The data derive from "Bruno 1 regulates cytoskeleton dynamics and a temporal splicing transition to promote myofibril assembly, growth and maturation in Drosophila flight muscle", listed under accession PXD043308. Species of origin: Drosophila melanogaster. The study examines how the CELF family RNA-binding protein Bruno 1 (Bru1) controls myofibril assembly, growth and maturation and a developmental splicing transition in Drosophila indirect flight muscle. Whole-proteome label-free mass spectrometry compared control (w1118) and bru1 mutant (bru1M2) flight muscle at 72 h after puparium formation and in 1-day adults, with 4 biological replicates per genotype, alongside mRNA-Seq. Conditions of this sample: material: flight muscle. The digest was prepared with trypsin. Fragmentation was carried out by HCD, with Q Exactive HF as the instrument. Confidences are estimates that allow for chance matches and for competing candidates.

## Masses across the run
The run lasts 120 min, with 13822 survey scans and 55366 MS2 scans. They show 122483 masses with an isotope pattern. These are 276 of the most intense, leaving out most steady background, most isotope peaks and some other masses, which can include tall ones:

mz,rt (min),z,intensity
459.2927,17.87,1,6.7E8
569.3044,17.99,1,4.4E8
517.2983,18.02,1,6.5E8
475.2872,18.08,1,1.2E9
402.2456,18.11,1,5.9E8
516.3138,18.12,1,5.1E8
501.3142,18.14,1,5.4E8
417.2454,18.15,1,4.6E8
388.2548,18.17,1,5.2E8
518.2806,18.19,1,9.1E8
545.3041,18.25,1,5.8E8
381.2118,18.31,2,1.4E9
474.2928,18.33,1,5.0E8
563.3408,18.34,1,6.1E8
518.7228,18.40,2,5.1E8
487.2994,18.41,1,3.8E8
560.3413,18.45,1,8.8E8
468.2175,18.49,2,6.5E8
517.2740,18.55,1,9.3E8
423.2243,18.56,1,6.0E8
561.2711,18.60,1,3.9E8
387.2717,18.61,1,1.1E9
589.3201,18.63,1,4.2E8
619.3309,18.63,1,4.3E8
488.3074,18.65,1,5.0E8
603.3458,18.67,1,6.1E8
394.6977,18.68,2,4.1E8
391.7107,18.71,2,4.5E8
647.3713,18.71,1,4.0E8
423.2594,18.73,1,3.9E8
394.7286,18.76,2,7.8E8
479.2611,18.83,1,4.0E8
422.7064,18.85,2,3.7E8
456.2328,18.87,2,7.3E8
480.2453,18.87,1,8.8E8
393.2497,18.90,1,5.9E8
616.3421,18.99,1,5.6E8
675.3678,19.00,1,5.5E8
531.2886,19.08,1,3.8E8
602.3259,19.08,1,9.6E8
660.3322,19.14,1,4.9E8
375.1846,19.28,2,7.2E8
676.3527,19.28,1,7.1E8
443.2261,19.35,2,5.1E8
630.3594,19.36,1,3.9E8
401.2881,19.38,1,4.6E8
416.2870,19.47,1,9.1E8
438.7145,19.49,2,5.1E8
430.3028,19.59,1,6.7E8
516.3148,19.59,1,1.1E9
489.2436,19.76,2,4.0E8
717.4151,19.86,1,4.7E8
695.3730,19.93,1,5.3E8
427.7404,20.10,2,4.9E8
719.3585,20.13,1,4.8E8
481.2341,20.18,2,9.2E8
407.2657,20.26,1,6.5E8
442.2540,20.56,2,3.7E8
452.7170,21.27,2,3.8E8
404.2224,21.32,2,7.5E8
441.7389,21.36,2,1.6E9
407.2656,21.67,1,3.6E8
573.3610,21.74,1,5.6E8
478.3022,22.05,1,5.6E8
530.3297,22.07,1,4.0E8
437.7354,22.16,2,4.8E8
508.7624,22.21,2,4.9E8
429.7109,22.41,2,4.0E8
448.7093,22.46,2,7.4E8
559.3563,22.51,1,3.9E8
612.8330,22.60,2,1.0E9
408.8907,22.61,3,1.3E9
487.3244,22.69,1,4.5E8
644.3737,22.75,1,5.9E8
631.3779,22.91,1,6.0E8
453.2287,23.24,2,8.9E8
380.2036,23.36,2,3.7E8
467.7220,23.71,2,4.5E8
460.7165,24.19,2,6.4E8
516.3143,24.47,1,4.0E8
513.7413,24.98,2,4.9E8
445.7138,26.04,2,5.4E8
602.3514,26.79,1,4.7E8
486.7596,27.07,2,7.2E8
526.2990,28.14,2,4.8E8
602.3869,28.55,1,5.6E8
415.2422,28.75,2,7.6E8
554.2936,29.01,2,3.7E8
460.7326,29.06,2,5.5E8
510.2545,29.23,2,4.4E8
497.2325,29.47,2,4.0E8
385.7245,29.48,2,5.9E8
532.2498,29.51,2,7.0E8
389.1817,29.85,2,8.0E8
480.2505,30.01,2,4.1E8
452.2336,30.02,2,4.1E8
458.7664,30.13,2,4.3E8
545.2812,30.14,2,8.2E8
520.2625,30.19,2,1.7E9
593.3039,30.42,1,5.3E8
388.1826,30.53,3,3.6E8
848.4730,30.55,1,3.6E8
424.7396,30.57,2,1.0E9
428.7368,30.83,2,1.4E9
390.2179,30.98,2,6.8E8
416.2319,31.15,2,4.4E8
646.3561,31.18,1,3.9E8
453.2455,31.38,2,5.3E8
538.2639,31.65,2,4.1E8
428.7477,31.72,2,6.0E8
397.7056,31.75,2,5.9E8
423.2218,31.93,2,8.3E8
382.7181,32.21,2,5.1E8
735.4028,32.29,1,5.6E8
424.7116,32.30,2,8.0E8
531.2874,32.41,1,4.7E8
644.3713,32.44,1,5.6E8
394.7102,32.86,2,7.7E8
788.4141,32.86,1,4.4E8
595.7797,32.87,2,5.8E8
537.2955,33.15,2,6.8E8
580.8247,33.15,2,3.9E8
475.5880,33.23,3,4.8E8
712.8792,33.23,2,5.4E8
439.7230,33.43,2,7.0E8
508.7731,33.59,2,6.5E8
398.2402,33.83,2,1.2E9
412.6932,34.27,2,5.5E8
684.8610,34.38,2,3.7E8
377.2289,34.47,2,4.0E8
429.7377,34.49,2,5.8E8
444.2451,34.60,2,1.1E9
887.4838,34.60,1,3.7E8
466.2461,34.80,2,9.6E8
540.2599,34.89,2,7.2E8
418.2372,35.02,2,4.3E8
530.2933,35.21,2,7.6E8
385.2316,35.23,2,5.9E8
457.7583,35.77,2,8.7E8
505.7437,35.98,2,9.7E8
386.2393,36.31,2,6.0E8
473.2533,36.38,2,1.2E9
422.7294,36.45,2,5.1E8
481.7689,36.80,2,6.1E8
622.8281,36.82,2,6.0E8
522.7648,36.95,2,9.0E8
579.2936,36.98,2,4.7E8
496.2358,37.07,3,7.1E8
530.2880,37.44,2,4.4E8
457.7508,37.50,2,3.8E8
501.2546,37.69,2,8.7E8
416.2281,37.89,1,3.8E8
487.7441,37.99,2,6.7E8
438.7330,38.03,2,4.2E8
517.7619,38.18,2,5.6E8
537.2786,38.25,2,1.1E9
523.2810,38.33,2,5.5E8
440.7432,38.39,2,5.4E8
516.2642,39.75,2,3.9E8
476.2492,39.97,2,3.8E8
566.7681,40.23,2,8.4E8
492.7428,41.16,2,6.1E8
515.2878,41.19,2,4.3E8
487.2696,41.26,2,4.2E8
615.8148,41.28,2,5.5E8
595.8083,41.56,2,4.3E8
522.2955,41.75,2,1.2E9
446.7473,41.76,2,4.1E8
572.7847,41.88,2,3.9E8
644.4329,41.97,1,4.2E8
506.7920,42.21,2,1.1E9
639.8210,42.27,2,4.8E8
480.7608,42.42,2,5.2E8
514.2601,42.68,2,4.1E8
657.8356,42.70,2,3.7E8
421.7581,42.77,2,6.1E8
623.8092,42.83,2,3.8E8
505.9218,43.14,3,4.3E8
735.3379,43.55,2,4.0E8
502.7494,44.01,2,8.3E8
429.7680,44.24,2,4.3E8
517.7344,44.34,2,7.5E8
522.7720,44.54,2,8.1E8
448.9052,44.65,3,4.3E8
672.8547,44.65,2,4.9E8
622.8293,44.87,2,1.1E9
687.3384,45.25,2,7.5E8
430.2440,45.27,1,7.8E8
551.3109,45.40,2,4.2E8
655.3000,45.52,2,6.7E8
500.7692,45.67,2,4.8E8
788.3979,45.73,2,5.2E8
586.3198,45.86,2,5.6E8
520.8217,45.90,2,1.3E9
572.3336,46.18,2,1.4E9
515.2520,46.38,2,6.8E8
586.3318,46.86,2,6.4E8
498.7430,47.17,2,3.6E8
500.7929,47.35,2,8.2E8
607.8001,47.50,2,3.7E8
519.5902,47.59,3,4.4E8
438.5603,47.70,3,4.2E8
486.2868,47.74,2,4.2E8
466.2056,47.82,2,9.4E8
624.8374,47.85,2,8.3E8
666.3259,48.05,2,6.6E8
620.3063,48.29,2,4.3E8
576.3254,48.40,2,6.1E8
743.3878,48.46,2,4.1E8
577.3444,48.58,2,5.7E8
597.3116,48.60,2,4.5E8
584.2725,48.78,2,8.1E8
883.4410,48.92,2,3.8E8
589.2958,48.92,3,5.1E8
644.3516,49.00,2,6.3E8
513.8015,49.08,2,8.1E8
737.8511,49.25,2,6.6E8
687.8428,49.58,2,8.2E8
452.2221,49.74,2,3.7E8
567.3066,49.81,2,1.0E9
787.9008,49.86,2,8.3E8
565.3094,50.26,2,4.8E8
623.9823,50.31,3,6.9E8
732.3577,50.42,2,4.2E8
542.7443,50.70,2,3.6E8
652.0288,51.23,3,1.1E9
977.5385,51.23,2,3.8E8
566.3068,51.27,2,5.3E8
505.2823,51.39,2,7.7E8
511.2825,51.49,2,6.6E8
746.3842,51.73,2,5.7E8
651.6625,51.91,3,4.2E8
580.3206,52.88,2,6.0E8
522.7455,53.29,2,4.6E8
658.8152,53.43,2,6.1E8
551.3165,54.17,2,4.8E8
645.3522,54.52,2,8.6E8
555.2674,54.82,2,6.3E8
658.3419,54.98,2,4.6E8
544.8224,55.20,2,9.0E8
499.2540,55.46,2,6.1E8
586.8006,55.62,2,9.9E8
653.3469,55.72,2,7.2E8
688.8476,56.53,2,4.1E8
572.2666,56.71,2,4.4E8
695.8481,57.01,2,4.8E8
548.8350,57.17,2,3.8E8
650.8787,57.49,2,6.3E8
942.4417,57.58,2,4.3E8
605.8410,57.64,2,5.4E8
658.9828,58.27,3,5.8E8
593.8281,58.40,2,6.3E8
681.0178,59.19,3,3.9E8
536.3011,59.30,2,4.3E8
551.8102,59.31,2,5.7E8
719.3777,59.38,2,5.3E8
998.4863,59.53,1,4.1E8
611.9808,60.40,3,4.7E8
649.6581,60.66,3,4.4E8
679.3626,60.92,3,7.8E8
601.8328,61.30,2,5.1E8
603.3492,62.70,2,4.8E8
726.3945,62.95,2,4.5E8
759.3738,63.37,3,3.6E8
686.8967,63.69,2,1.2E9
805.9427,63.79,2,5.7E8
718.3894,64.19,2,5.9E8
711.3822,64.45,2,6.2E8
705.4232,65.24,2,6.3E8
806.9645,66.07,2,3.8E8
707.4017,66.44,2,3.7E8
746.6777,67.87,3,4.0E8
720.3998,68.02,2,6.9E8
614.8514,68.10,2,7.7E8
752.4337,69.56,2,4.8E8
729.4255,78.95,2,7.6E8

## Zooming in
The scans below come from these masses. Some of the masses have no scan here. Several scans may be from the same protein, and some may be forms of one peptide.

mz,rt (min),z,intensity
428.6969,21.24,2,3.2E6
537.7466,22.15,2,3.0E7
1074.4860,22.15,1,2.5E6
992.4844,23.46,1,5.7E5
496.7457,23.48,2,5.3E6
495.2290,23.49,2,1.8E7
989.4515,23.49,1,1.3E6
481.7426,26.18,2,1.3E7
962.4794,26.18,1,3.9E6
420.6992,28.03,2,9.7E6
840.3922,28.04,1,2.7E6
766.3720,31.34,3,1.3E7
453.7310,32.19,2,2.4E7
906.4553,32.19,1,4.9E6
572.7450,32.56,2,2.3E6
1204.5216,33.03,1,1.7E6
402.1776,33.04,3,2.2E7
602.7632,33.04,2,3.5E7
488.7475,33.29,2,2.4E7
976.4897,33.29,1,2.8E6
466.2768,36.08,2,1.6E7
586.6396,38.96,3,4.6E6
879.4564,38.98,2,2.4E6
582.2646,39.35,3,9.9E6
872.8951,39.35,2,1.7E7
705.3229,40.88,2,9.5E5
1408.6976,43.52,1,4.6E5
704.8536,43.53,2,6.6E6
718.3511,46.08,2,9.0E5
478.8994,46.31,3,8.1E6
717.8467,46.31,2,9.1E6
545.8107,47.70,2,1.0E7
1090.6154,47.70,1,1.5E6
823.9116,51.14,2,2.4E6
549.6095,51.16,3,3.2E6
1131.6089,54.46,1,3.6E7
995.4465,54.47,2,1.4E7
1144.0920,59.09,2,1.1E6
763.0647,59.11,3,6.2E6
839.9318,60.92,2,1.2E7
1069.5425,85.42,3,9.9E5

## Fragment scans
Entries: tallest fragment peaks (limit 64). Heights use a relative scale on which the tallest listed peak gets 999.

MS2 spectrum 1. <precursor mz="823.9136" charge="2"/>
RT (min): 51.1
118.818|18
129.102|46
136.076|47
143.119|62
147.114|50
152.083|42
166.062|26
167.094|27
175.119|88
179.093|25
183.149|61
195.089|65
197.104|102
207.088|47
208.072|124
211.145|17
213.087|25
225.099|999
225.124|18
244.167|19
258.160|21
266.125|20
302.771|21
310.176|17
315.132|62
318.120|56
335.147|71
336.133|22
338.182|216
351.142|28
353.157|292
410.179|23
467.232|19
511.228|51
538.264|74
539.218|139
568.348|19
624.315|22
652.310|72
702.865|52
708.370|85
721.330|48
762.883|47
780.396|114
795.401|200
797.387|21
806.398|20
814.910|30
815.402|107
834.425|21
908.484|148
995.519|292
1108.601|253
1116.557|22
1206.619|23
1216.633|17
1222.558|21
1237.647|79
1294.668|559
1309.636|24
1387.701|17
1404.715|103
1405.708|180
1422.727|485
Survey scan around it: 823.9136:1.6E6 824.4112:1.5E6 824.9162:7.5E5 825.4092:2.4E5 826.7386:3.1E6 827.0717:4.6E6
First choice: SHQGELSLSGIAEYR
Est. probability: 99%
What each peak is: 175.119: y1, 338.182: y2, 538.264: y4, 708.370: y6, 795.401: y7, 908.484: y8, 995.519: y9, 1108.601: y10, 1237.647: y11, 1294.668: y12, 1422.727: y13, 780.396: y14²⁺, 225.099: b2, 353.157: b3, 410.179: b4, 539.218: b5, 652.310: b6, 1309.636: b13, 1404.715: y13-H2O, 1405.708: y13-NH3, 702.865: y13-H2O²⁺, 207.088: b2-H2O, 335.147: b3-H2O, 336.133: b3-NH3, 721.330: b7-H2O, 197.104: a2, 511.228: a5, 624.315: a6, 814.910: parent-H2O²⁺, 815.402: parent-NH3²⁺, 266.125: internal HQ, 315.132: internal QGE, 136.076: immonium Y

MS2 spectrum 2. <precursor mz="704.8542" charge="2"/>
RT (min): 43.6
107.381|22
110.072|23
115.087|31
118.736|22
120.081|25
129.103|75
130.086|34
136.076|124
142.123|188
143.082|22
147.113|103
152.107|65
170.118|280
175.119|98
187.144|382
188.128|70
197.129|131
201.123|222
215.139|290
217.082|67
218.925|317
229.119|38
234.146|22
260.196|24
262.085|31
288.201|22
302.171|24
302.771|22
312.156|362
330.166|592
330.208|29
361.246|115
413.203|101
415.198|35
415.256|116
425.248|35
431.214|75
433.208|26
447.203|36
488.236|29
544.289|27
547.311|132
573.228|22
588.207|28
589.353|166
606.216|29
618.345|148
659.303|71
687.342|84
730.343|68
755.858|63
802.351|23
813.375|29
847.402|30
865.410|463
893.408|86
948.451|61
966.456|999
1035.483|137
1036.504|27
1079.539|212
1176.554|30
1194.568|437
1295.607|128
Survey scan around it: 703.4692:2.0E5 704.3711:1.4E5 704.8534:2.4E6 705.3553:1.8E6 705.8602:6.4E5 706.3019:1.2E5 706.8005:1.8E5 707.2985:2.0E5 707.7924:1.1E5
First choice: ITDITC(cam)SAGETIK
Est. probability: 99%
What each peak is: 147.113: y1, 260.196: y2, 361.246: y3, 547.311: y5, 618.345: y6, 865.410: y8, 433.208: y8²⁺, 966.456: y9, 1079.539: y10, 1194.568: y11, 1295.607: y12, 215.139: b2, 330.166: b3, 129.103: y1-H2O, 130.086: y1-NH3, 847.402: y8-H2O, 948.451: y9-H2O, 1176.554: y11-H2O, 197.129: b2-H2O, 312.156: b3-H2O, 187.144: a2, 302.171: a3, 201.123: internal DI-CO, 217.082: internal TD, 229.119: internal DI, 262.085: internal TC(cam), 431.214: internal TDIT

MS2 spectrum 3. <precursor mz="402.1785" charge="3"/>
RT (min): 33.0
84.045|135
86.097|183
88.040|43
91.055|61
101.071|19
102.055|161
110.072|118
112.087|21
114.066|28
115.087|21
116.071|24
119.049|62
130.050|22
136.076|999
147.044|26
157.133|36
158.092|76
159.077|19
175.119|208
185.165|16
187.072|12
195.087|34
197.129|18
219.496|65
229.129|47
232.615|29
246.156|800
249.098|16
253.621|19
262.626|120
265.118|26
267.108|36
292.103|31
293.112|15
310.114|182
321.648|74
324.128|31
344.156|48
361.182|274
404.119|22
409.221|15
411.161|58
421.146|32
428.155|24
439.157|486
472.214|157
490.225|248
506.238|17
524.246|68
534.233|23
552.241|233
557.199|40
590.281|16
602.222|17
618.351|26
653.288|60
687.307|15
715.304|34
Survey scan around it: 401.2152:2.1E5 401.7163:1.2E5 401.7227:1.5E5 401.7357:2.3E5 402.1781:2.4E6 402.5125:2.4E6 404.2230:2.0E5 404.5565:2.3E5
First choice: DGHEIYEDAR
Est. probability: 99%
What each peak is: 175.119: y1, 246.156: y2, 361.182: y3, 490.225: y4, 653.288: y5, 310.114: b3, 439.157: b4, 552.241: b5, 715.304: b6, 158.092: y1-NH3, 229.129: y2-NH3, 344.156: y3-NH3, 472.214: y4-H2O, 292.103: b3-H2O, 421.146: b4-H2O, 534.233: b5-H2O, 88.040: a1, 411.161: a4, 524.246: a5, 687.307: a6, 159.077: internal DA-CO, 187.072: internal DA, 195.087: internal GH, 249.098: internal HE-H2O, 265.118: internal YE-CO, 267.108: internal HE, 293.112: internal YE, 324.128: internal GHE, 84.045: immonium E-H2O, 86.097: immonium L/I, 102.055: immonium E, 110.072: immonium H, 112.087: immonium R-NH3, 136.076: immonium Y

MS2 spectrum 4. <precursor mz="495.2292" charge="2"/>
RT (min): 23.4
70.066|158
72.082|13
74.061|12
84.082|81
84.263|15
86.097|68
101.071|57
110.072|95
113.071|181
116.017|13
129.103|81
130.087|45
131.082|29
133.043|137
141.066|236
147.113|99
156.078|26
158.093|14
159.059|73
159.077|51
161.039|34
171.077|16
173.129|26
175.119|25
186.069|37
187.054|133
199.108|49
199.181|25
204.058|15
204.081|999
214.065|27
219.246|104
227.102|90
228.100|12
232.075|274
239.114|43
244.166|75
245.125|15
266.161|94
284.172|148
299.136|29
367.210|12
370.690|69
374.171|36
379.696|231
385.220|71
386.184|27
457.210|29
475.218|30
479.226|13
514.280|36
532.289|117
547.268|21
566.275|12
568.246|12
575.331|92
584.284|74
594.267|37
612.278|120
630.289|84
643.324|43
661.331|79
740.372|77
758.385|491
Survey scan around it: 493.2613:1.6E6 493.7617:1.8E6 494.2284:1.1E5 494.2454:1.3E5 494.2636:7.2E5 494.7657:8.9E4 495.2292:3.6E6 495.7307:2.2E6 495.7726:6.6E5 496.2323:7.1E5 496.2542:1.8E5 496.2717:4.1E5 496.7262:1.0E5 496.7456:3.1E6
First choice: C(cam)APEFTHK
Est. probability: 99%
What each peak is: 147.113: y1, 284.172: y2, 385.220: y3, 532.289: y4, 661.331: y5, 758.385: y6, 379.696: y6²⁺, 232.075: b2, 129.103: y1-H2O, 130.087: y1-NH3, 266.161: y2-H2O, 367.210: y3-H2O, 514.280: y4-H2O, 643.324: y5-H2O, 740.372: y6-H2O, 370.690: y6-H2O²⁺, 214.065: b2-H2O, 133.043: a1, 204.081: a2, 199.108: internal PE-CO, 227.102: internal PE, 239.114: internal TH, 374.171: internal PEF, 386.184: internal FTH, 475.218: internal PEFT, 612.278: internal PEFTH, 70.066: immonium P, 74.061: immonium T, 84.082: immonium K-NH3, 110.072: immonium H

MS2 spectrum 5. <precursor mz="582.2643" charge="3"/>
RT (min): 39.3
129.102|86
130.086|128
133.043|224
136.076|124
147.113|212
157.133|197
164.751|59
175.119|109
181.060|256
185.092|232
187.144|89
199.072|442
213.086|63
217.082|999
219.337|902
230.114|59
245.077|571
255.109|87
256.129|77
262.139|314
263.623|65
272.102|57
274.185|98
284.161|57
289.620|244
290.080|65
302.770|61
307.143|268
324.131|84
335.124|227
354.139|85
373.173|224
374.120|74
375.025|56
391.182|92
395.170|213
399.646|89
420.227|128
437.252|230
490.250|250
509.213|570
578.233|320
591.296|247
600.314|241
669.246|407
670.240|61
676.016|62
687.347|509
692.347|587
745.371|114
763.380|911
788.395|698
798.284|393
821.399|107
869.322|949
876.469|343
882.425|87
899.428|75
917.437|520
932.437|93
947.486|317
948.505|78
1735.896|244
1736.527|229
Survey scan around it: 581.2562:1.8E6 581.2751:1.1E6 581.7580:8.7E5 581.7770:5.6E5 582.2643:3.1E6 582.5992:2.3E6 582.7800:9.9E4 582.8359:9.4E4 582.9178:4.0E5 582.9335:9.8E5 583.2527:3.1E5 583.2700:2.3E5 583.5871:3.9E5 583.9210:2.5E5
First choice: HGEANC(cam)EAIATTVEDK
Est. probability: 99%
What each peak is: 147.113: y1, 262.139: y2, 391.182: y3, 490.250: y4, 591.296: y5, 692.347: y6, 763.380: y7, 876.469: y8, 324.131: b3, 395.170: b4, 509.213: b5, 255.109: b5²⁺, 669.246: b6, 335.124: b6²⁺, 798.284: b7, 399.646: b7²⁺, 869.322: b8, 129.102: y1-H2O, 130.086: y1-NH3, 373.173: y3-H2O, 745.371: y7-H2O, 217.082: internal ED-CO, 245.077: internal ED, 290.080: internal C(cam)E, 133.043: immonium C(cam)

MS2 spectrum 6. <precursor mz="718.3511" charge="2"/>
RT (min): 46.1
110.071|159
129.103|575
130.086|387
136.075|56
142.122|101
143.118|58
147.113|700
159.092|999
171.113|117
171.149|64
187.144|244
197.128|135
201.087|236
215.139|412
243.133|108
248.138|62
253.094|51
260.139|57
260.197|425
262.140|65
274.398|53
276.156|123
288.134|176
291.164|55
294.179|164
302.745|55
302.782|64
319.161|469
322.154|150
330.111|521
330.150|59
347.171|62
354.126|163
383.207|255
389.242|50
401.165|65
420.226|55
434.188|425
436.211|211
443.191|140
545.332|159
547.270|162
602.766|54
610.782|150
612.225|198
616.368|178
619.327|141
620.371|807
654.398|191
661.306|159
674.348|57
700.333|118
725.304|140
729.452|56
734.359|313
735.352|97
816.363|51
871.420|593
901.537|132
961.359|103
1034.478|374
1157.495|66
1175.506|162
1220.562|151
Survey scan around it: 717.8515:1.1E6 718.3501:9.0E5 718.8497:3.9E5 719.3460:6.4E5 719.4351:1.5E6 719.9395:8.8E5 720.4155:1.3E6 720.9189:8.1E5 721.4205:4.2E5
First choice: LTWYHDETEIK picked at isotope +1
Est. probability: 99%
What each peak is: 147.113: y1, 260.197: y2, 389.242: y3, 619.327: y5, 734.359: y6, 871.420: y7, 436.211: y7²⁺, 1034.478: y8, 1220.562: y9, 610.782: y9²⁺, 661.306: y10²⁺, 215.139: b2, 816.363: b6, 1175.506: b9, 129.103: y1-H2O, 130.086: y1-NH3, 197.128: b2-H2O, 383.207: b3-H2O, 1157.495: b9-H2O, 187.144: a2, 243.133: internal EI, 253.094: internal HD, 260.139: internal TW-CO, 288.134: internal TW, 110.071: immonium H, 136.075: immonium Y, 159.092: immonium W

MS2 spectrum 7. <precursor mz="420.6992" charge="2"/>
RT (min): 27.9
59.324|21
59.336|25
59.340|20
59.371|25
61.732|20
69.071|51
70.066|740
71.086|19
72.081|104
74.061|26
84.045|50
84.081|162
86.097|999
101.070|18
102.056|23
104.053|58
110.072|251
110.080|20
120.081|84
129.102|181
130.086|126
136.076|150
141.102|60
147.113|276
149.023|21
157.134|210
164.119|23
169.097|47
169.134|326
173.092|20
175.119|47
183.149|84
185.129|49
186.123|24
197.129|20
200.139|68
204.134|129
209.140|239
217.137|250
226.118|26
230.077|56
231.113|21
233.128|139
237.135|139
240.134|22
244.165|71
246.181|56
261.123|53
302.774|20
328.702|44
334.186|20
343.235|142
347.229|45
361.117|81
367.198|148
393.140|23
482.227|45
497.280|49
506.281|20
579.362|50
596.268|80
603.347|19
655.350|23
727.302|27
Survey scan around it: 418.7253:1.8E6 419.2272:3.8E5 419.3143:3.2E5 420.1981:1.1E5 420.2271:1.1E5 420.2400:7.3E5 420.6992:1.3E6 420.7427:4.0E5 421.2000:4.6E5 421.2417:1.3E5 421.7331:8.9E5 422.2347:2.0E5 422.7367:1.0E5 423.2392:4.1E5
First choice: IMNDYGK
Est. probability: 99%
What each peak is: 147.113: y1, 204.134: y2, 367.198: y3, 482.227: y4, 596.268: y5, 727.302: y6, 129.102: y1-H2O, 130.086: y1-NH3, 186.123: y2-H2O, 217.137: a2, 361.117: internal MND, 393.140: internal NDY, 84.081: immonium K-NH3, 86.097: immonium L/I, 104.053: immonium M, 136.076: immonium Y

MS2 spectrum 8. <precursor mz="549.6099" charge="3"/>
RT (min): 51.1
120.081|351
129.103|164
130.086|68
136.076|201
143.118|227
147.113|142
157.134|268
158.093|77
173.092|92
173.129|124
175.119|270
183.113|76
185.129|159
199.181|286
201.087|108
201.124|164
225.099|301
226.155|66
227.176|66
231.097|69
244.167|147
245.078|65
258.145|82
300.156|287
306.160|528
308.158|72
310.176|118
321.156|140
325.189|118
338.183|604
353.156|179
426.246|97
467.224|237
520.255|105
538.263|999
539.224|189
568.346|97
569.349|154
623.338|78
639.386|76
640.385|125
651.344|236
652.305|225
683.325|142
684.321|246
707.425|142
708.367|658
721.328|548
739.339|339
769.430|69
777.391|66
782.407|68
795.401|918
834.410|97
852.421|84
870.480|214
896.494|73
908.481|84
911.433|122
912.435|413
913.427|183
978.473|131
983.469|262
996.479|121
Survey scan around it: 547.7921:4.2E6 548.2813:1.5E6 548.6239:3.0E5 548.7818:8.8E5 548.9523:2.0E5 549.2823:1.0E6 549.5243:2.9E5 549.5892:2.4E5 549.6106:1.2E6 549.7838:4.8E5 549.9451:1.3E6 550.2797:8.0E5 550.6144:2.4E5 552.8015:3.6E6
Same neutral mass as scan 1, at another charge and at about the same time. Shared peaks include that scan's b5, b6, y1, y2, y4, y6, y7 and y8.
First choice: SHQGELSLSGIAEYR
Est. probability: 99%
What each peak is: 175.119: y1, 338.183: y2, 467.224: y3, 538.263: y4, 651.344: y5, 708.367: y6, 795.401: y7, 908.481: y8, 225.099: b2, 353.156: b3, 539.224: b5, 652.305: b6, 739.339: b7, 852.421: b8, 996.479: b10, 158.093: y1-NH3, 321.156: y2-NH3, 520.255: y4-H2O, 777.391: y7-H2O, 721.328: b7-H2O, 834.410: b8-H2O, 978.473: b10-H2O, 157.134: internal IA-CO, 173.092: internal AE-CO, 173.129: internal LS-CO, 183.113: internal LS-H2O, 185.129: internal IA, 201.087: internal AE, 201.124: internal LS, 258.145: internal LSG, 300.156: internal GEL, 136.076: immonium Y

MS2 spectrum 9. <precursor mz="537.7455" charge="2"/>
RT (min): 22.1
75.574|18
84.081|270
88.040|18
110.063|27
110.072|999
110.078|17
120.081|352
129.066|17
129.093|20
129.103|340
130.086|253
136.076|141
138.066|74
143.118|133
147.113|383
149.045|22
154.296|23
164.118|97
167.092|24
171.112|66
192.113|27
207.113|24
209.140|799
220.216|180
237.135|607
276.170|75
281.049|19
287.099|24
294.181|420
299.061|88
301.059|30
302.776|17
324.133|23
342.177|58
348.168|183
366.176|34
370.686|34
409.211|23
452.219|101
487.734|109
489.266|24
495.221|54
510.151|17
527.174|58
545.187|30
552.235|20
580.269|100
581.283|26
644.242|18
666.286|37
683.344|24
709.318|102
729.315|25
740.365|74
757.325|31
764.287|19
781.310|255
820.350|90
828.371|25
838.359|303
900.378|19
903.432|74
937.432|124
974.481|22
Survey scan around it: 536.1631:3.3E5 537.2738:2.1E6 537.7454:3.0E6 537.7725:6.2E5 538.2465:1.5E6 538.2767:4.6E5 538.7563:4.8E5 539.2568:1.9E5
First choice: HVEEGNDFK
Est. probability: 99%
What each peak is: 147.113: y1, 294.181: y2, 409.211: y3, 580.269: y5, 709.318: y6, 838.359: y7, 937.432: y8, 237.135: b2, 366.176: b3, 495.221: b4, 552.235: b5, 666.286: b6, 781.310: b7, 129.103: y1-H2O, 130.086: y1-NH3, 276.170: y2-H2O, 820.350: y7-H2O, 348.168: b3-H2O, 764.287: b7-NH3, 209.140: a2, 287.099: internal GND, 84.081: immonium K-NH3, 88.040: immonium D, 110.072: immonium H, 120.081: immonium F

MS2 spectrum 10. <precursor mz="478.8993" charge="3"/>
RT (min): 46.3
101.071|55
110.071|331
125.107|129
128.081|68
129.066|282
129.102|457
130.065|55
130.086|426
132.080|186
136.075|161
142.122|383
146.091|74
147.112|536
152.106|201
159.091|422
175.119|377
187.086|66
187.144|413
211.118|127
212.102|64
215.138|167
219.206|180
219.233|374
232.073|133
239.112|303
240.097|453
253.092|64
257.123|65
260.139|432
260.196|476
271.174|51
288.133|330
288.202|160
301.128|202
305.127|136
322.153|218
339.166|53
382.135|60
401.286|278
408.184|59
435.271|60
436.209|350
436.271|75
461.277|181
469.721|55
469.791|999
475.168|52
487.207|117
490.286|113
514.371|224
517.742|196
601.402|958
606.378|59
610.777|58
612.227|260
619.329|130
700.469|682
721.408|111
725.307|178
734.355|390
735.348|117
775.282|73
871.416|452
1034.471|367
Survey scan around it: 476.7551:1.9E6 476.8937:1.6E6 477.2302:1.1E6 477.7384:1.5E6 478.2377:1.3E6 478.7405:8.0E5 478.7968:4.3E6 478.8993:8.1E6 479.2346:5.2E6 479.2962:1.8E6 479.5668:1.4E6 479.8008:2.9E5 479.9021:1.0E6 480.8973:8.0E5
First choice: LTWYHDETEIK
Est. probability: 90%
What each peak is: 147.112: y1, 260.196: y2, 490.286: y4, 619.329: y5, 734.355: y6, 871.416: y7, 436.209: y7²⁺, 1034.471: y8, 517.742: y8²⁺, 610.777: y9²⁺, 215.138: b2, 129.102: y1-H2O, 130.086: y1-NH3, 187.144: a2, 382.135: internal HDE, 475.168: internal DETE, 487.207: internal WYH, 110.071: immonium H, 136.075: immonium Y, 159.091: immonium W
Another precursor seems to contribute: QQVSLLIR/2 at m/z 478.80, with 175.119: y1, 257.123: b2, 288.202: y2, 401.286: y3, 514.371: y4, 601.402: y5, 700.469: y6

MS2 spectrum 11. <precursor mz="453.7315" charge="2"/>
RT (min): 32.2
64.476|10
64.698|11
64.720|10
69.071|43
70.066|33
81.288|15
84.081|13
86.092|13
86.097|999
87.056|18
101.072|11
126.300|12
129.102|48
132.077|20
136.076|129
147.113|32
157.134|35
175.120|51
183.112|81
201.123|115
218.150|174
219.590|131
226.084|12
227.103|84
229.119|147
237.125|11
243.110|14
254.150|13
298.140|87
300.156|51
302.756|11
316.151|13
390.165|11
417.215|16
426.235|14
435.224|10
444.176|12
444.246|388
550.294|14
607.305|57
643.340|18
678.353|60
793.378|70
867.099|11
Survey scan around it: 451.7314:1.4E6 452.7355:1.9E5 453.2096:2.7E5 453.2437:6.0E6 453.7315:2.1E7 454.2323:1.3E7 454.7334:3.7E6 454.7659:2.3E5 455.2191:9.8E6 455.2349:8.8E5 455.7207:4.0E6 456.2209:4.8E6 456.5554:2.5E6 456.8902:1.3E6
First choice: IDAYPEAK
Est. probability: 99%
What each peak is: 147.113: y1, 218.150: y2, 444.246: y4, 607.305: y5, 678.353: y6, 793.378: y7, 229.119: b2, 300.156: b3, 129.102: y1-H2O, 426.235: y4-H2O, 201.123: a2, 227.103: internal PE, 298.140: internal PEA, 390.165: internal YPE, 70.066: immonium P, 84.081: immonium K-NH3, 86.097: immonium L/I, 136.076: immonium Y

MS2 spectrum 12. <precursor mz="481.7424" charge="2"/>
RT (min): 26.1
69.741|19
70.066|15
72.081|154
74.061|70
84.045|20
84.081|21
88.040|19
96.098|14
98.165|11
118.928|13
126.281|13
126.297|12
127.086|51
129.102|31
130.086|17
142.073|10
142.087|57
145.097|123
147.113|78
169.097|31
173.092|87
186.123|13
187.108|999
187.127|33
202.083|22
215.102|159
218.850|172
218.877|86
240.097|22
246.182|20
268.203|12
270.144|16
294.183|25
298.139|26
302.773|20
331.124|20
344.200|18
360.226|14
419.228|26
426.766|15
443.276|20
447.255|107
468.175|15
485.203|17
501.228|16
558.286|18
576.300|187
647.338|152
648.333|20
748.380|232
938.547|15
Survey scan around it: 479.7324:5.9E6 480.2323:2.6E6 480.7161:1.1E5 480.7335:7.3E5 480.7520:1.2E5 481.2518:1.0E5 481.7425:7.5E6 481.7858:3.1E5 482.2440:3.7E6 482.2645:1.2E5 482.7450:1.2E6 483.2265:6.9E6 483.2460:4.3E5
First choice: DVTAESNVK
Est. probability: 99%
What each peak is: 147.113: y1, 246.182: y2, 360.226: y3, 447.255: y4, 576.300: y5, 647.338: y6, 748.380: y7, 215.102: b2, 129.102: y1-H2O, 130.086: y1-NH3, 558.286: y5-H2O, 298.139: b3-H2O, 88.040: a1, 187.108: a2, 145.097: internal TA-CO, 173.092: internal TA, 202.083: internal SN, 331.124: internal ESN, 72.081: immonium V, 74.061: immonium T, 84.045: immonium E-H2O, 84.081: immonium K-NH3

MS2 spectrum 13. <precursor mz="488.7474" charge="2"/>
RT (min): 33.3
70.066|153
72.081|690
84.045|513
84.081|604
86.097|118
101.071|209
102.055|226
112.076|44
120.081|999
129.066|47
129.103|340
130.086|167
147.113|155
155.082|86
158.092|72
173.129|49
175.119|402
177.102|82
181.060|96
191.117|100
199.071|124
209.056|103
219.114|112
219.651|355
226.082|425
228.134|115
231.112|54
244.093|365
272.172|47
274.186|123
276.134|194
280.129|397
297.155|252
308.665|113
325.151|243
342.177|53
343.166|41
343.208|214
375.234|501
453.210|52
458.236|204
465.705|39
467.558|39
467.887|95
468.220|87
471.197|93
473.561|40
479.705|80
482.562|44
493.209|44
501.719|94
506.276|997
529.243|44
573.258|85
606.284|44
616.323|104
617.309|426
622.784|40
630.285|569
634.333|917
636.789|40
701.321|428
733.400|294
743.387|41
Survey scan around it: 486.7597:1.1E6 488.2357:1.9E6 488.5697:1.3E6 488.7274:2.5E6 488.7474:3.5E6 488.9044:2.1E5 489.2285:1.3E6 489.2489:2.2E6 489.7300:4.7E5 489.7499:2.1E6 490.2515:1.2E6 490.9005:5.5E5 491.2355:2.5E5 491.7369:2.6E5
First choice: ENVQMTVR
Est. probability: 99%
What each peak is: 175.119: y1, 274.186: y2, 375.234: y3, 506.276: y4, 634.333: y5, 733.400: y6, 244.093: b2, 158.092: y1-NH3, 616.323: y5-H2O, 617.309: y5-NH3, 308.665: y5-H2O²⁺, 226.082: b2-H2O, 325.151: b3-H2O, 453.210: b4-H2O, 102.055: a1, 228.134: internal VQ, 342.177: internal NVQ, 72.081: immonium V, 84.045: immonium E-H2O, 101.071: immonium Q

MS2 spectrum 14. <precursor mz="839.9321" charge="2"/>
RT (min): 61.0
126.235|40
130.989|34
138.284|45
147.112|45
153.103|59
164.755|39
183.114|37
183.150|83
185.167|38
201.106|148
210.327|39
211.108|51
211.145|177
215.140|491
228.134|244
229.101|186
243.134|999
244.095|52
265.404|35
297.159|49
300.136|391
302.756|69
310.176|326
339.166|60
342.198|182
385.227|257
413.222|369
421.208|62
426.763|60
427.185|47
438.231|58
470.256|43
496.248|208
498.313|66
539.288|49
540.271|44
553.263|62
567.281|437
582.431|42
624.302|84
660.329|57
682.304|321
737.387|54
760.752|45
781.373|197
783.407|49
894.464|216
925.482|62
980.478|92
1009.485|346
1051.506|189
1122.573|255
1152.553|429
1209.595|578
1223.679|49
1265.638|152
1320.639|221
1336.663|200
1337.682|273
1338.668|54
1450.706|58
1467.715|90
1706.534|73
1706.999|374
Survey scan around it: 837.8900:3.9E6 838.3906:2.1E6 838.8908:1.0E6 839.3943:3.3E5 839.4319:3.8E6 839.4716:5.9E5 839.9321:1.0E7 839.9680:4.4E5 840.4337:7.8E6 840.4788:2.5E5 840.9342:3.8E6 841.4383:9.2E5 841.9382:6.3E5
First choice: LEVQSLDLVDAGEYK
Est. probability: 99%
What each peak is: 147.112: y1, 310.176: y2, 496.248: y4, 567.281: y5, 682.304: y6, 781.373: y7, 894.464: y8, 1009.485: y9, 1122.573: y10, 1209.595: y11, 1337.682: y12, 243.134: b2, 342.198: b3, 470.256: b4, 421.208: y3-H2O, 1320.639: y12-NH3, 660.329: y12-H2O²⁺, 539.288: b5-H2O, 540.271: b5-NH3, 215.140: a2, 228.134: internal VQ, 244.095: internal DAG

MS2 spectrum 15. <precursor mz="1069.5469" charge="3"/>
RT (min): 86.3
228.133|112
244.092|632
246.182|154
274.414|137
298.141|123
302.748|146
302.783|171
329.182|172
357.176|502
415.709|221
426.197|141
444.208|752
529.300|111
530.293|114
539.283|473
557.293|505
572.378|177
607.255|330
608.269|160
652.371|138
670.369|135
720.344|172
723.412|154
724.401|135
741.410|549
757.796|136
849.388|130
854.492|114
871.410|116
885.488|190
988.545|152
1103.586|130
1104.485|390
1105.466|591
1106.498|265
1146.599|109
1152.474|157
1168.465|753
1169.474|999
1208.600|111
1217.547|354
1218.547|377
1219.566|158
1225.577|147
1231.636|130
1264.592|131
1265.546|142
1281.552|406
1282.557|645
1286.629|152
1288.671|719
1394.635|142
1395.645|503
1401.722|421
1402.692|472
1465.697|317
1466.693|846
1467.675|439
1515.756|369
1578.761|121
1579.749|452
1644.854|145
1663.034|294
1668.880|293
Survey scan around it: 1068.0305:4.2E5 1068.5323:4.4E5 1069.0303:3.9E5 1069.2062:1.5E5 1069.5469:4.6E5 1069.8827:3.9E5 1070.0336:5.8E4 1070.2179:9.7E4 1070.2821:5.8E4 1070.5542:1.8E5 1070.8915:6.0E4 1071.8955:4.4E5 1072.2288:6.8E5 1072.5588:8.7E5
First choice: NVDTVDAGVYTIEAINELGQDESSINLVVK picked at isotope +1
Est. probability: 60%
What each peak is: 246.182: y2, 572.378: y5, 1103.586: y10, 1231.636: y11, 1288.671: y12, 1644.854: y15, 871.410: b9

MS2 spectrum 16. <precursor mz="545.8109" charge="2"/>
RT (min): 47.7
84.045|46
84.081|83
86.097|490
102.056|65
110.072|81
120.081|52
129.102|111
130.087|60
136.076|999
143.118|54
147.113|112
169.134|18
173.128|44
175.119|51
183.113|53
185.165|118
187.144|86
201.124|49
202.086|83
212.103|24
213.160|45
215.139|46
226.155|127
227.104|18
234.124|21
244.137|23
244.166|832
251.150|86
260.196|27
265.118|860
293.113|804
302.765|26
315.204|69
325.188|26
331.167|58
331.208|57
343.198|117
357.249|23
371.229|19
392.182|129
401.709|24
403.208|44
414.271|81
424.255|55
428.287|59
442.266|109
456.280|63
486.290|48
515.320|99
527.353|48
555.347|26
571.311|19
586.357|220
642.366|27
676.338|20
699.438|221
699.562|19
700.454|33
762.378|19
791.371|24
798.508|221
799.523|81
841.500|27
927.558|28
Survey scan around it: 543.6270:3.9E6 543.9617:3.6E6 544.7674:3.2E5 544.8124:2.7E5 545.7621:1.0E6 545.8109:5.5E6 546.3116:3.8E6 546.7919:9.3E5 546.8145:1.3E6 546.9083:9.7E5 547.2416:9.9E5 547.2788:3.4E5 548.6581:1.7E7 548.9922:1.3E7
First choice: YEVIATGIPK
Est. probability: 99%
What each peak is: 147.113: y1, 244.166: y2, 357.249: y3, 414.271: y4, 515.320: y5, 586.357: y6, 699.438: y7, 798.508: y8, 927.558: y9, 293.113: b2, 392.182: b3, 129.102: y1-H2O, 130.087: y1-NH3, 226.155: y2-H2O, 265.118: a2, 185.165: internal VI-CO, 213.160: internal VI, 343.198: internal IATG, 84.045: immonium E-H2O, 84.081: immonium K-NH3, 86.097: immonium L/I, 102.056: immonium E, 136.076: immonium Y

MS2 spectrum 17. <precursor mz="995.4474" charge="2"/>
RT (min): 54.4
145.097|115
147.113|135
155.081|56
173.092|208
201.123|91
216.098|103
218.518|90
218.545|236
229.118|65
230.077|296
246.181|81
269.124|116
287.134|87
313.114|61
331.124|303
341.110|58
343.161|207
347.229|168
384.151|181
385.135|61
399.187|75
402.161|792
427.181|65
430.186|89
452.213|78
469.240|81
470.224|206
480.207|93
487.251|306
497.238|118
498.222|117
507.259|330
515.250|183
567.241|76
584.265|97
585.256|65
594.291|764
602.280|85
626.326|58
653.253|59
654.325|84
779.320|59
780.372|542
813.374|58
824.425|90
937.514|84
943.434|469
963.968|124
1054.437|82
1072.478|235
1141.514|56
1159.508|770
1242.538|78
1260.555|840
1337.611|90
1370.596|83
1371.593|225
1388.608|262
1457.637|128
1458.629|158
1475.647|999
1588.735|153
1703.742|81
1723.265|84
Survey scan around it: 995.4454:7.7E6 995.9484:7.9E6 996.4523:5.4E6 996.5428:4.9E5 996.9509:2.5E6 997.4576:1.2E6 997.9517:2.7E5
First choice: ATNDLSQTSEYWSC(cam)TVK
Est. probability: 99%
What each peak is: 147.113: y1, 246.181: y2, 347.229: y3, 507.259: y4, 594.291: y5, 780.372: y6, 943.434: y7, 1072.478: y8, 1159.508: y9, 1260.555: y10, 1388.608: y11, 1475.647: y12, 1588.735: y13, 1703.742: y14, 173.092: b2, 287.134: b3, 402.161: b4, 515.250: b5, 602.280: b6, 1242.538: y10-H2O, 1370.596: y11-H2O, 1371.593: y11-NH3, 1457.637: y12-H2O, 1458.629: y12-NH3, 155.081: b2-H2O, 269.124: b3-H2O, 384.151: b4-H2O, 385.135: b4-NH3, 497.238: b5-H2O, 498.222: b5-NH3, 584.265: b6-H2O, 585.256: b6-NH3, 813.374: b8-H2O, 145.097: a2, 487.251: a5, 201.123: internal LS, 216.098: internal TN, 229.118: internal DL, 230.077: internal ND, 313.114: internal TND-H2O, 331.124: internal TND, 343.161: internal NDL

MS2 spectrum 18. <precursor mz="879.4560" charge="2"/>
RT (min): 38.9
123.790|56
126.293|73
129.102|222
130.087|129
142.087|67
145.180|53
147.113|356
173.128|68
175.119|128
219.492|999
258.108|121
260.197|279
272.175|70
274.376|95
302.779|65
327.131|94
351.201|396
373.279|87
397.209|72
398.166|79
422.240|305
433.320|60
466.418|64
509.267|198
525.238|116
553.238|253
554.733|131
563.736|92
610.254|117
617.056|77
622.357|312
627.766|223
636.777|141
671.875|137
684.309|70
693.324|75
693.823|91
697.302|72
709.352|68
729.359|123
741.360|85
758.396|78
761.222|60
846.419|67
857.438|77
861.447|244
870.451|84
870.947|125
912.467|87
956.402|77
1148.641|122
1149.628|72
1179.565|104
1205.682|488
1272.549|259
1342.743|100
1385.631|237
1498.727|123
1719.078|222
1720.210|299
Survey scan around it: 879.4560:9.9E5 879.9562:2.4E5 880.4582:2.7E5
First choice: ATNEHGSATSSTQLLIK
Est. probability: 99%
What each peak is: 147.113: y1, 260.197: y2, 373.279: y3, 1148.641: y11, 1205.682: y12, 1342.743: y13, 671.875: y13²⁺, 553.238: b5, 610.254: b6, 697.302: b7, 956.402: b10, 1272.549: b13, 636.777: b13²⁺, 1385.631: b14, 693.324: b14²⁺, 1498.727: b15, 129.102: y1-H2O, 130.087: y1-NH3, 398.166: b4-H2O, 563.736: b12-H2O²⁺, 627.766: b13-H2O²⁺, 684.309: b14-H2O²⁺, 741.360: b15-NH3²⁺, 870.451: parent-H2O²⁺, 870.947: parent-NH3²⁺, 693.823: b14²⁺ isotope

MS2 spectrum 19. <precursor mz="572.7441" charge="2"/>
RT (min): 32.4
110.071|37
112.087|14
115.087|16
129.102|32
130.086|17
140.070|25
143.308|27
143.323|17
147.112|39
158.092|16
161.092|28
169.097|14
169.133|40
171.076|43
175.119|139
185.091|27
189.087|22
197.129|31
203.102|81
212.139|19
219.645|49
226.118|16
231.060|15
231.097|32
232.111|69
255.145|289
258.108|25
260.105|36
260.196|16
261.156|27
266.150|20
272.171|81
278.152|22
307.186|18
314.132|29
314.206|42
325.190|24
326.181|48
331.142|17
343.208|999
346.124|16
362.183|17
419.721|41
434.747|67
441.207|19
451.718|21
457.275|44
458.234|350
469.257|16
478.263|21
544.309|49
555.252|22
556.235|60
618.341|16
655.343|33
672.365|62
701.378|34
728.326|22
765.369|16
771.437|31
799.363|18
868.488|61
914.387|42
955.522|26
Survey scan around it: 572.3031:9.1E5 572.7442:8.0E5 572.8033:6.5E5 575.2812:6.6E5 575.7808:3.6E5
First choice: TEDAGTYEMK
Est. probability: 90%
What each peak is: 147.112: y1, 278.152: y2, 728.326: y6, 799.363: y7, 914.387: y8, 231.097: b2, 346.124: b3, 129.102: y1-H2O, 130.086: y1-NH3, 203.102: a2
Another precursor seems to contribute: TSSPVQSPVNK/2 at m/z 572.30, with 189.087: b2, 261.156: y2, 457.275: y4, 544.309: y5, 672.365: y6, 771.437: y7, 868.488: y8, 955.522: y9

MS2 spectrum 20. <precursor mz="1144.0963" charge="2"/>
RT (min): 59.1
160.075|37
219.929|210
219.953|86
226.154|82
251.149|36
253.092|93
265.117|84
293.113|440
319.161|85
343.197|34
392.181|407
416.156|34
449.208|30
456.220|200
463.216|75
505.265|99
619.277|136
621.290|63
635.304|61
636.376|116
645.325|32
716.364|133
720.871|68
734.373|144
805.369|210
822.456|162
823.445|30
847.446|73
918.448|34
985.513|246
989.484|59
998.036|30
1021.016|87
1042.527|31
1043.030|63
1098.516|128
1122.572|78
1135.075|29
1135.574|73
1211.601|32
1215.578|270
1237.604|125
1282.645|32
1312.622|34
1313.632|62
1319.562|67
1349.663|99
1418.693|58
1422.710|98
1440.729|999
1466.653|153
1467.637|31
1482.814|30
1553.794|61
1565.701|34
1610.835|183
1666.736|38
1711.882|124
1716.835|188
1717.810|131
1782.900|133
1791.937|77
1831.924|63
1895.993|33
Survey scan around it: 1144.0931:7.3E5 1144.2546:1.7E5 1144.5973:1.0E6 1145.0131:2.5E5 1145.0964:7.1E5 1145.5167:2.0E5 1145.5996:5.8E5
Relative to scan 16, the neutral mass is about 1196.57 Da heavier. Recurring here: scan 16's b2 and b3. Moved by the same mass: that scan's y2 to 1440.729 (y12 here), y3 to 1553.794 (y13 here), y4 to 1610.835 (y14 here), y5 to 1711.882 (y15 here), y6 to 1782.900 (y16 here).
First choice: YEVIATGIPKPEAIWYHDGK
Est. probability: 99%
What each peak is: 319.161: y3, 456.220: y4, 619.277: y5, 805.369: y6, 918.448: y7, 989.484: y8, 1215.578: y10, 1440.729: y12, 720.871: y12²⁺, 1553.794: y13, 1610.835: y14, 1711.882: y15, 1782.900: y16, 1895.993: y17, 998.036: y18²⁺, 293.113: b2, 392.181: b3, 505.265: b4, 734.373: b7, 847.446: b8, 1482.814: b14, 1042.527: b18²⁺, 1422.710: y12-H2O, 716.364: b7-H2O, 265.117: a2, 1135.075: parent-H2O²⁺, 1135.574: parent-NH3²⁺, 226.154: internal PK, 253.092: internal HD, 343.197: internal IATG, 416.156: internal YHD, 1043.030: b18²⁺ isotope

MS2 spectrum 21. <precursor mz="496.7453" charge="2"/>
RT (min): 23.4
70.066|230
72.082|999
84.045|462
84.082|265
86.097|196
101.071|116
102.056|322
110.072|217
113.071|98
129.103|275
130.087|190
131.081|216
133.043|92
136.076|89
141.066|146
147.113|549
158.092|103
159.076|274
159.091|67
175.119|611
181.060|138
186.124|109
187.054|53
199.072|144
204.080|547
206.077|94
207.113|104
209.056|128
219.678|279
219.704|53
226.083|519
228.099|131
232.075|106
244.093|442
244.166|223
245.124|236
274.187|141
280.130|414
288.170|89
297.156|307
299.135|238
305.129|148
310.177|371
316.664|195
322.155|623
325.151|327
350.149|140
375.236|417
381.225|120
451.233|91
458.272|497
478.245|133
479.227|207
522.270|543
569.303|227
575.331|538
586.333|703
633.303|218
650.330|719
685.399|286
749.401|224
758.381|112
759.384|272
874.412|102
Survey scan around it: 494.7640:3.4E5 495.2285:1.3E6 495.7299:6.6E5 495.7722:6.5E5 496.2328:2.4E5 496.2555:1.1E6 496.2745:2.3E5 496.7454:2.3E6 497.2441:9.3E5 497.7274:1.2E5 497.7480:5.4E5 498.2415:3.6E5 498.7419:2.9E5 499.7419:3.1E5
Against scan 13, the neutral mass is about 16.00 Da heavier. Shared peaks include that scan's b2, y1, y2 and y3. Shifted by that mass: scan 13's y4 to 522.270, y5 to 650.330, y6 to 749.401.
First choice: ENVQM(ox)TVR
Est. probability: 99%
What each peak is: 175.119: y1, 274.187: y2, 375.236: y3, 522.270: y4, 650.330: y5, 749.401: y6, 244.093: b2, 158.092: y1-NH3, 458.272: y4-CH4SO, 586.333: y5-CH4SO, 633.303: y5-NH3, 316.664: y5-H2O²⁺, 685.399: y6-CH4SO, 226.083: b2-H2O, 325.151: b3-H2O, 102.056: a1, 72.082: immonium V, 84.045: immonium E-H2O, 101.071: immonium Q

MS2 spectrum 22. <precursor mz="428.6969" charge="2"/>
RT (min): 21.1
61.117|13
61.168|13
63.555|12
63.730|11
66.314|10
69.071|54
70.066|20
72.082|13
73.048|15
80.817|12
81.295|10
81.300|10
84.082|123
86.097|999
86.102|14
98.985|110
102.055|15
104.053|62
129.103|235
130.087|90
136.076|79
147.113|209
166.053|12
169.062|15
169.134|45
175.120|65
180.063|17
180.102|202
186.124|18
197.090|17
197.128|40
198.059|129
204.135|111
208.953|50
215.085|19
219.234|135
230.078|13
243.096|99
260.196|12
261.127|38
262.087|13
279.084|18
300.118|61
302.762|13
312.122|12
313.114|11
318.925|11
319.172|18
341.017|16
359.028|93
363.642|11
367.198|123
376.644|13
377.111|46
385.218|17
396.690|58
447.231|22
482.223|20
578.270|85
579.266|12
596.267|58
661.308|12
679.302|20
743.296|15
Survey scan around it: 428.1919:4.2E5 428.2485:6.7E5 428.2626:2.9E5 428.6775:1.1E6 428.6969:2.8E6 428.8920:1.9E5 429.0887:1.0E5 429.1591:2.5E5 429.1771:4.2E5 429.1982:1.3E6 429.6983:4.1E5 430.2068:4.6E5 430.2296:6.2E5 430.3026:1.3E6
Relative to scan 7, this peptide measures about 16.00 Da heavier. The peaks in common include scan 7's y1, y2, y3, y4 and y5. Moved by the same mass: scan 7's y6 to 743.296.
First choice: IM(ox)NDYGK
Est. probability: 99%
What each peak is: 147.113: y1, 204.135: y2, 367.198: y3, 482.223: y4, 596.267: y5, 743.296: y6, 261.127: b2, 129.103: y1-H2O, 130.087: y1-NH3, 186.124: y2-H2O, 679.302: y6-CH4SO, 363.642: y6-NH3²⁺, 197.128: b2-CH4SO, 230.078: internal ND, 262.087: internal M(ox)N, 377.111: internal M(ox)ND, 84.082: immonium K-NH3, 86.097: immonium L/I, 104.053: immonium M, 136.076: immonium Y

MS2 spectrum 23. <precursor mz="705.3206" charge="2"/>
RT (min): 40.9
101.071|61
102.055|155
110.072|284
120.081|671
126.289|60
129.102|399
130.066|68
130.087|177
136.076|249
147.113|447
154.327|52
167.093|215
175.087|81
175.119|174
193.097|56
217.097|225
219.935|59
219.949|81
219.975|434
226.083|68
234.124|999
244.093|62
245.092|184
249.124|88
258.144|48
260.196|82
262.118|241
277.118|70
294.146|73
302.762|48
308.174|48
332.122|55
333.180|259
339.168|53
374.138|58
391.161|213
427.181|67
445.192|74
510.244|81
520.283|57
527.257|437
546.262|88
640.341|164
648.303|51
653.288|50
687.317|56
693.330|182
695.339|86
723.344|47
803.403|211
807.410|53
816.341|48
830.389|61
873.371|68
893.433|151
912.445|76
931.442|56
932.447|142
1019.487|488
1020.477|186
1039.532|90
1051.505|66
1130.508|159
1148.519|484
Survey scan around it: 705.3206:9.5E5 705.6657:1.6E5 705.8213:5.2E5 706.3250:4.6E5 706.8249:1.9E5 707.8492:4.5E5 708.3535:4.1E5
First choice: NFESEYIH(cam)GEK
Est. probability: 75%
What each peak is: 147.113: y1, 333.180: y3, 527.257: y4, 640.341: y5, 803.403: y6, 932.447: y7, 1019.487: y8, 510.244: y8²⁺, 1148.519: y9, 648.303: y10²⁺, 262.118: b2, 391.161: b3, 129.102: y1-H2O, 130.087: y1-NH3, 258.144: y2-H2O, 1130.508: y9-H2O, 245.092: b2-NH3, 374.138: b3-NH3, 234.124: a2, 249.124: internal FE-CO, 277.118: internal FE, 308.174: internal IH(cam), 102.055: immonium E, 110.072: immonium H, 120.081: immonium F, 136.076: immonium Y

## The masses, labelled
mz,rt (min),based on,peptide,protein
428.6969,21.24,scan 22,IM(ox)NDYGK,Obsc
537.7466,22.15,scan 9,HVEEGNDFK,Obsc
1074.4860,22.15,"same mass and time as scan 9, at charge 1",HVEEGNDFK,Obsc
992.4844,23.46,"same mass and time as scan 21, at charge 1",ENVQM(ox)TVR,Obsc
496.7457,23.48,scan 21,ENVQM(ox)TVR,Obsc
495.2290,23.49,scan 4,C(cam)APEFTHK,Obsc
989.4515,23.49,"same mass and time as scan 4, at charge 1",C(cam)APEFTHK,Obsc
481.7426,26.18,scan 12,DVTAESNVK,Obsc
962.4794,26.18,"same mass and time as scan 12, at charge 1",DVTAESNVK,Obsc
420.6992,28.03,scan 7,IMNDYGK,Obsc
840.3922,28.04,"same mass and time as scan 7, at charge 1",IMNDYGK,Obsc
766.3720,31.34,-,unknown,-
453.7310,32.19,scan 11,IDAYPEAK,Obsc
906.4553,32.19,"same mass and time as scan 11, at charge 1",IDAYPEAK,Obsc
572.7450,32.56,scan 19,TEDAGTYEMK,Obsc
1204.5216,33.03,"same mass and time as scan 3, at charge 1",DGHEIYEDAR,Obsc
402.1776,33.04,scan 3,DGHEIYEDAR,Obsc
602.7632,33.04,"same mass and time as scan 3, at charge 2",DGHEIYEDAR,Obsc
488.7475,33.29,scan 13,ENVQMTVR,Obsc
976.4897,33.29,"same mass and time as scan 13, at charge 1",ENVQMTVR,Obsc
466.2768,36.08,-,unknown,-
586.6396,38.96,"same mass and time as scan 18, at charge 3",ATNEHGSATSSTQLLIK,Obsc
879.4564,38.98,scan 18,ATNEHGSATSSTQLLIK,Obsc
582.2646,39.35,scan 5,HGEANC(cam)EAIATTVEDK,Obsc
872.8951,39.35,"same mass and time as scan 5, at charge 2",HGEANC(cam)EAIATTVEDK,Obsc
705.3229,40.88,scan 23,NFESEYIH(cam)GEK (uncertain),"Obsc, if the peptide is right"
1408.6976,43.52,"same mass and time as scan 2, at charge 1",ITDITC(cam)SAGETIK,Obsc
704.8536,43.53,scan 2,ITDITC(cam)SAGETIK,Obsc
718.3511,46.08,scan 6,LTWYHDETEIK picked at isotope +1,Obsc
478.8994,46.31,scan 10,LTWYHDETEIK,Obsc
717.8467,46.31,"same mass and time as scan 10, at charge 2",LTWYHDETEIK,Obsc
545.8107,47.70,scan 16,YEVIATGIPK,Obsc
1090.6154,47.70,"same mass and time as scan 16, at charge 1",YEVIATGIPK,Obsc
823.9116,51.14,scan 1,SHQGELSLSGIAEYR,Obsc
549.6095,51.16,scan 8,SHQGELSLSGIAEYR,Obsc
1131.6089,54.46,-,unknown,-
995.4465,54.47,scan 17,ATNDLSQTSEYWSC(cam)TVK,Obsc
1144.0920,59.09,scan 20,YEVIATGIPKPEAIWYHDGK,Obsc
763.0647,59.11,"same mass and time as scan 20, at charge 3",YEVIATGIPKPEAIWYHDGK,Obsc
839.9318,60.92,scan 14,LEVQSLDLVDAGEYK,Obsc
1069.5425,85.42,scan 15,NVDTVDAGVYTIEAINELGQDESSINLVVK picked at isotope +1 (uncertain),"Obsc, if the peptide is right"

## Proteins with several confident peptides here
- Scans 1, 2, 3, 4, 5, 6, 7, 8, 9, 10, 11, 12, 13, 14, 16, 17, 18, 19, 20, 21 and 22: 17 peptides of Protein Obscurin (Obsc, A8DYP0). These scans cover residues 1205-1220, 1412-1424, 1445-1453, 1485-1501, 1520-1546, 1580-1604, 1649-1657, 1675-1681, 1730-1739, 1761-1770, 1835-1854, 1873-1887 and 1898-1912 of its 4218 residues. Scans 15 and 23 may belong here too.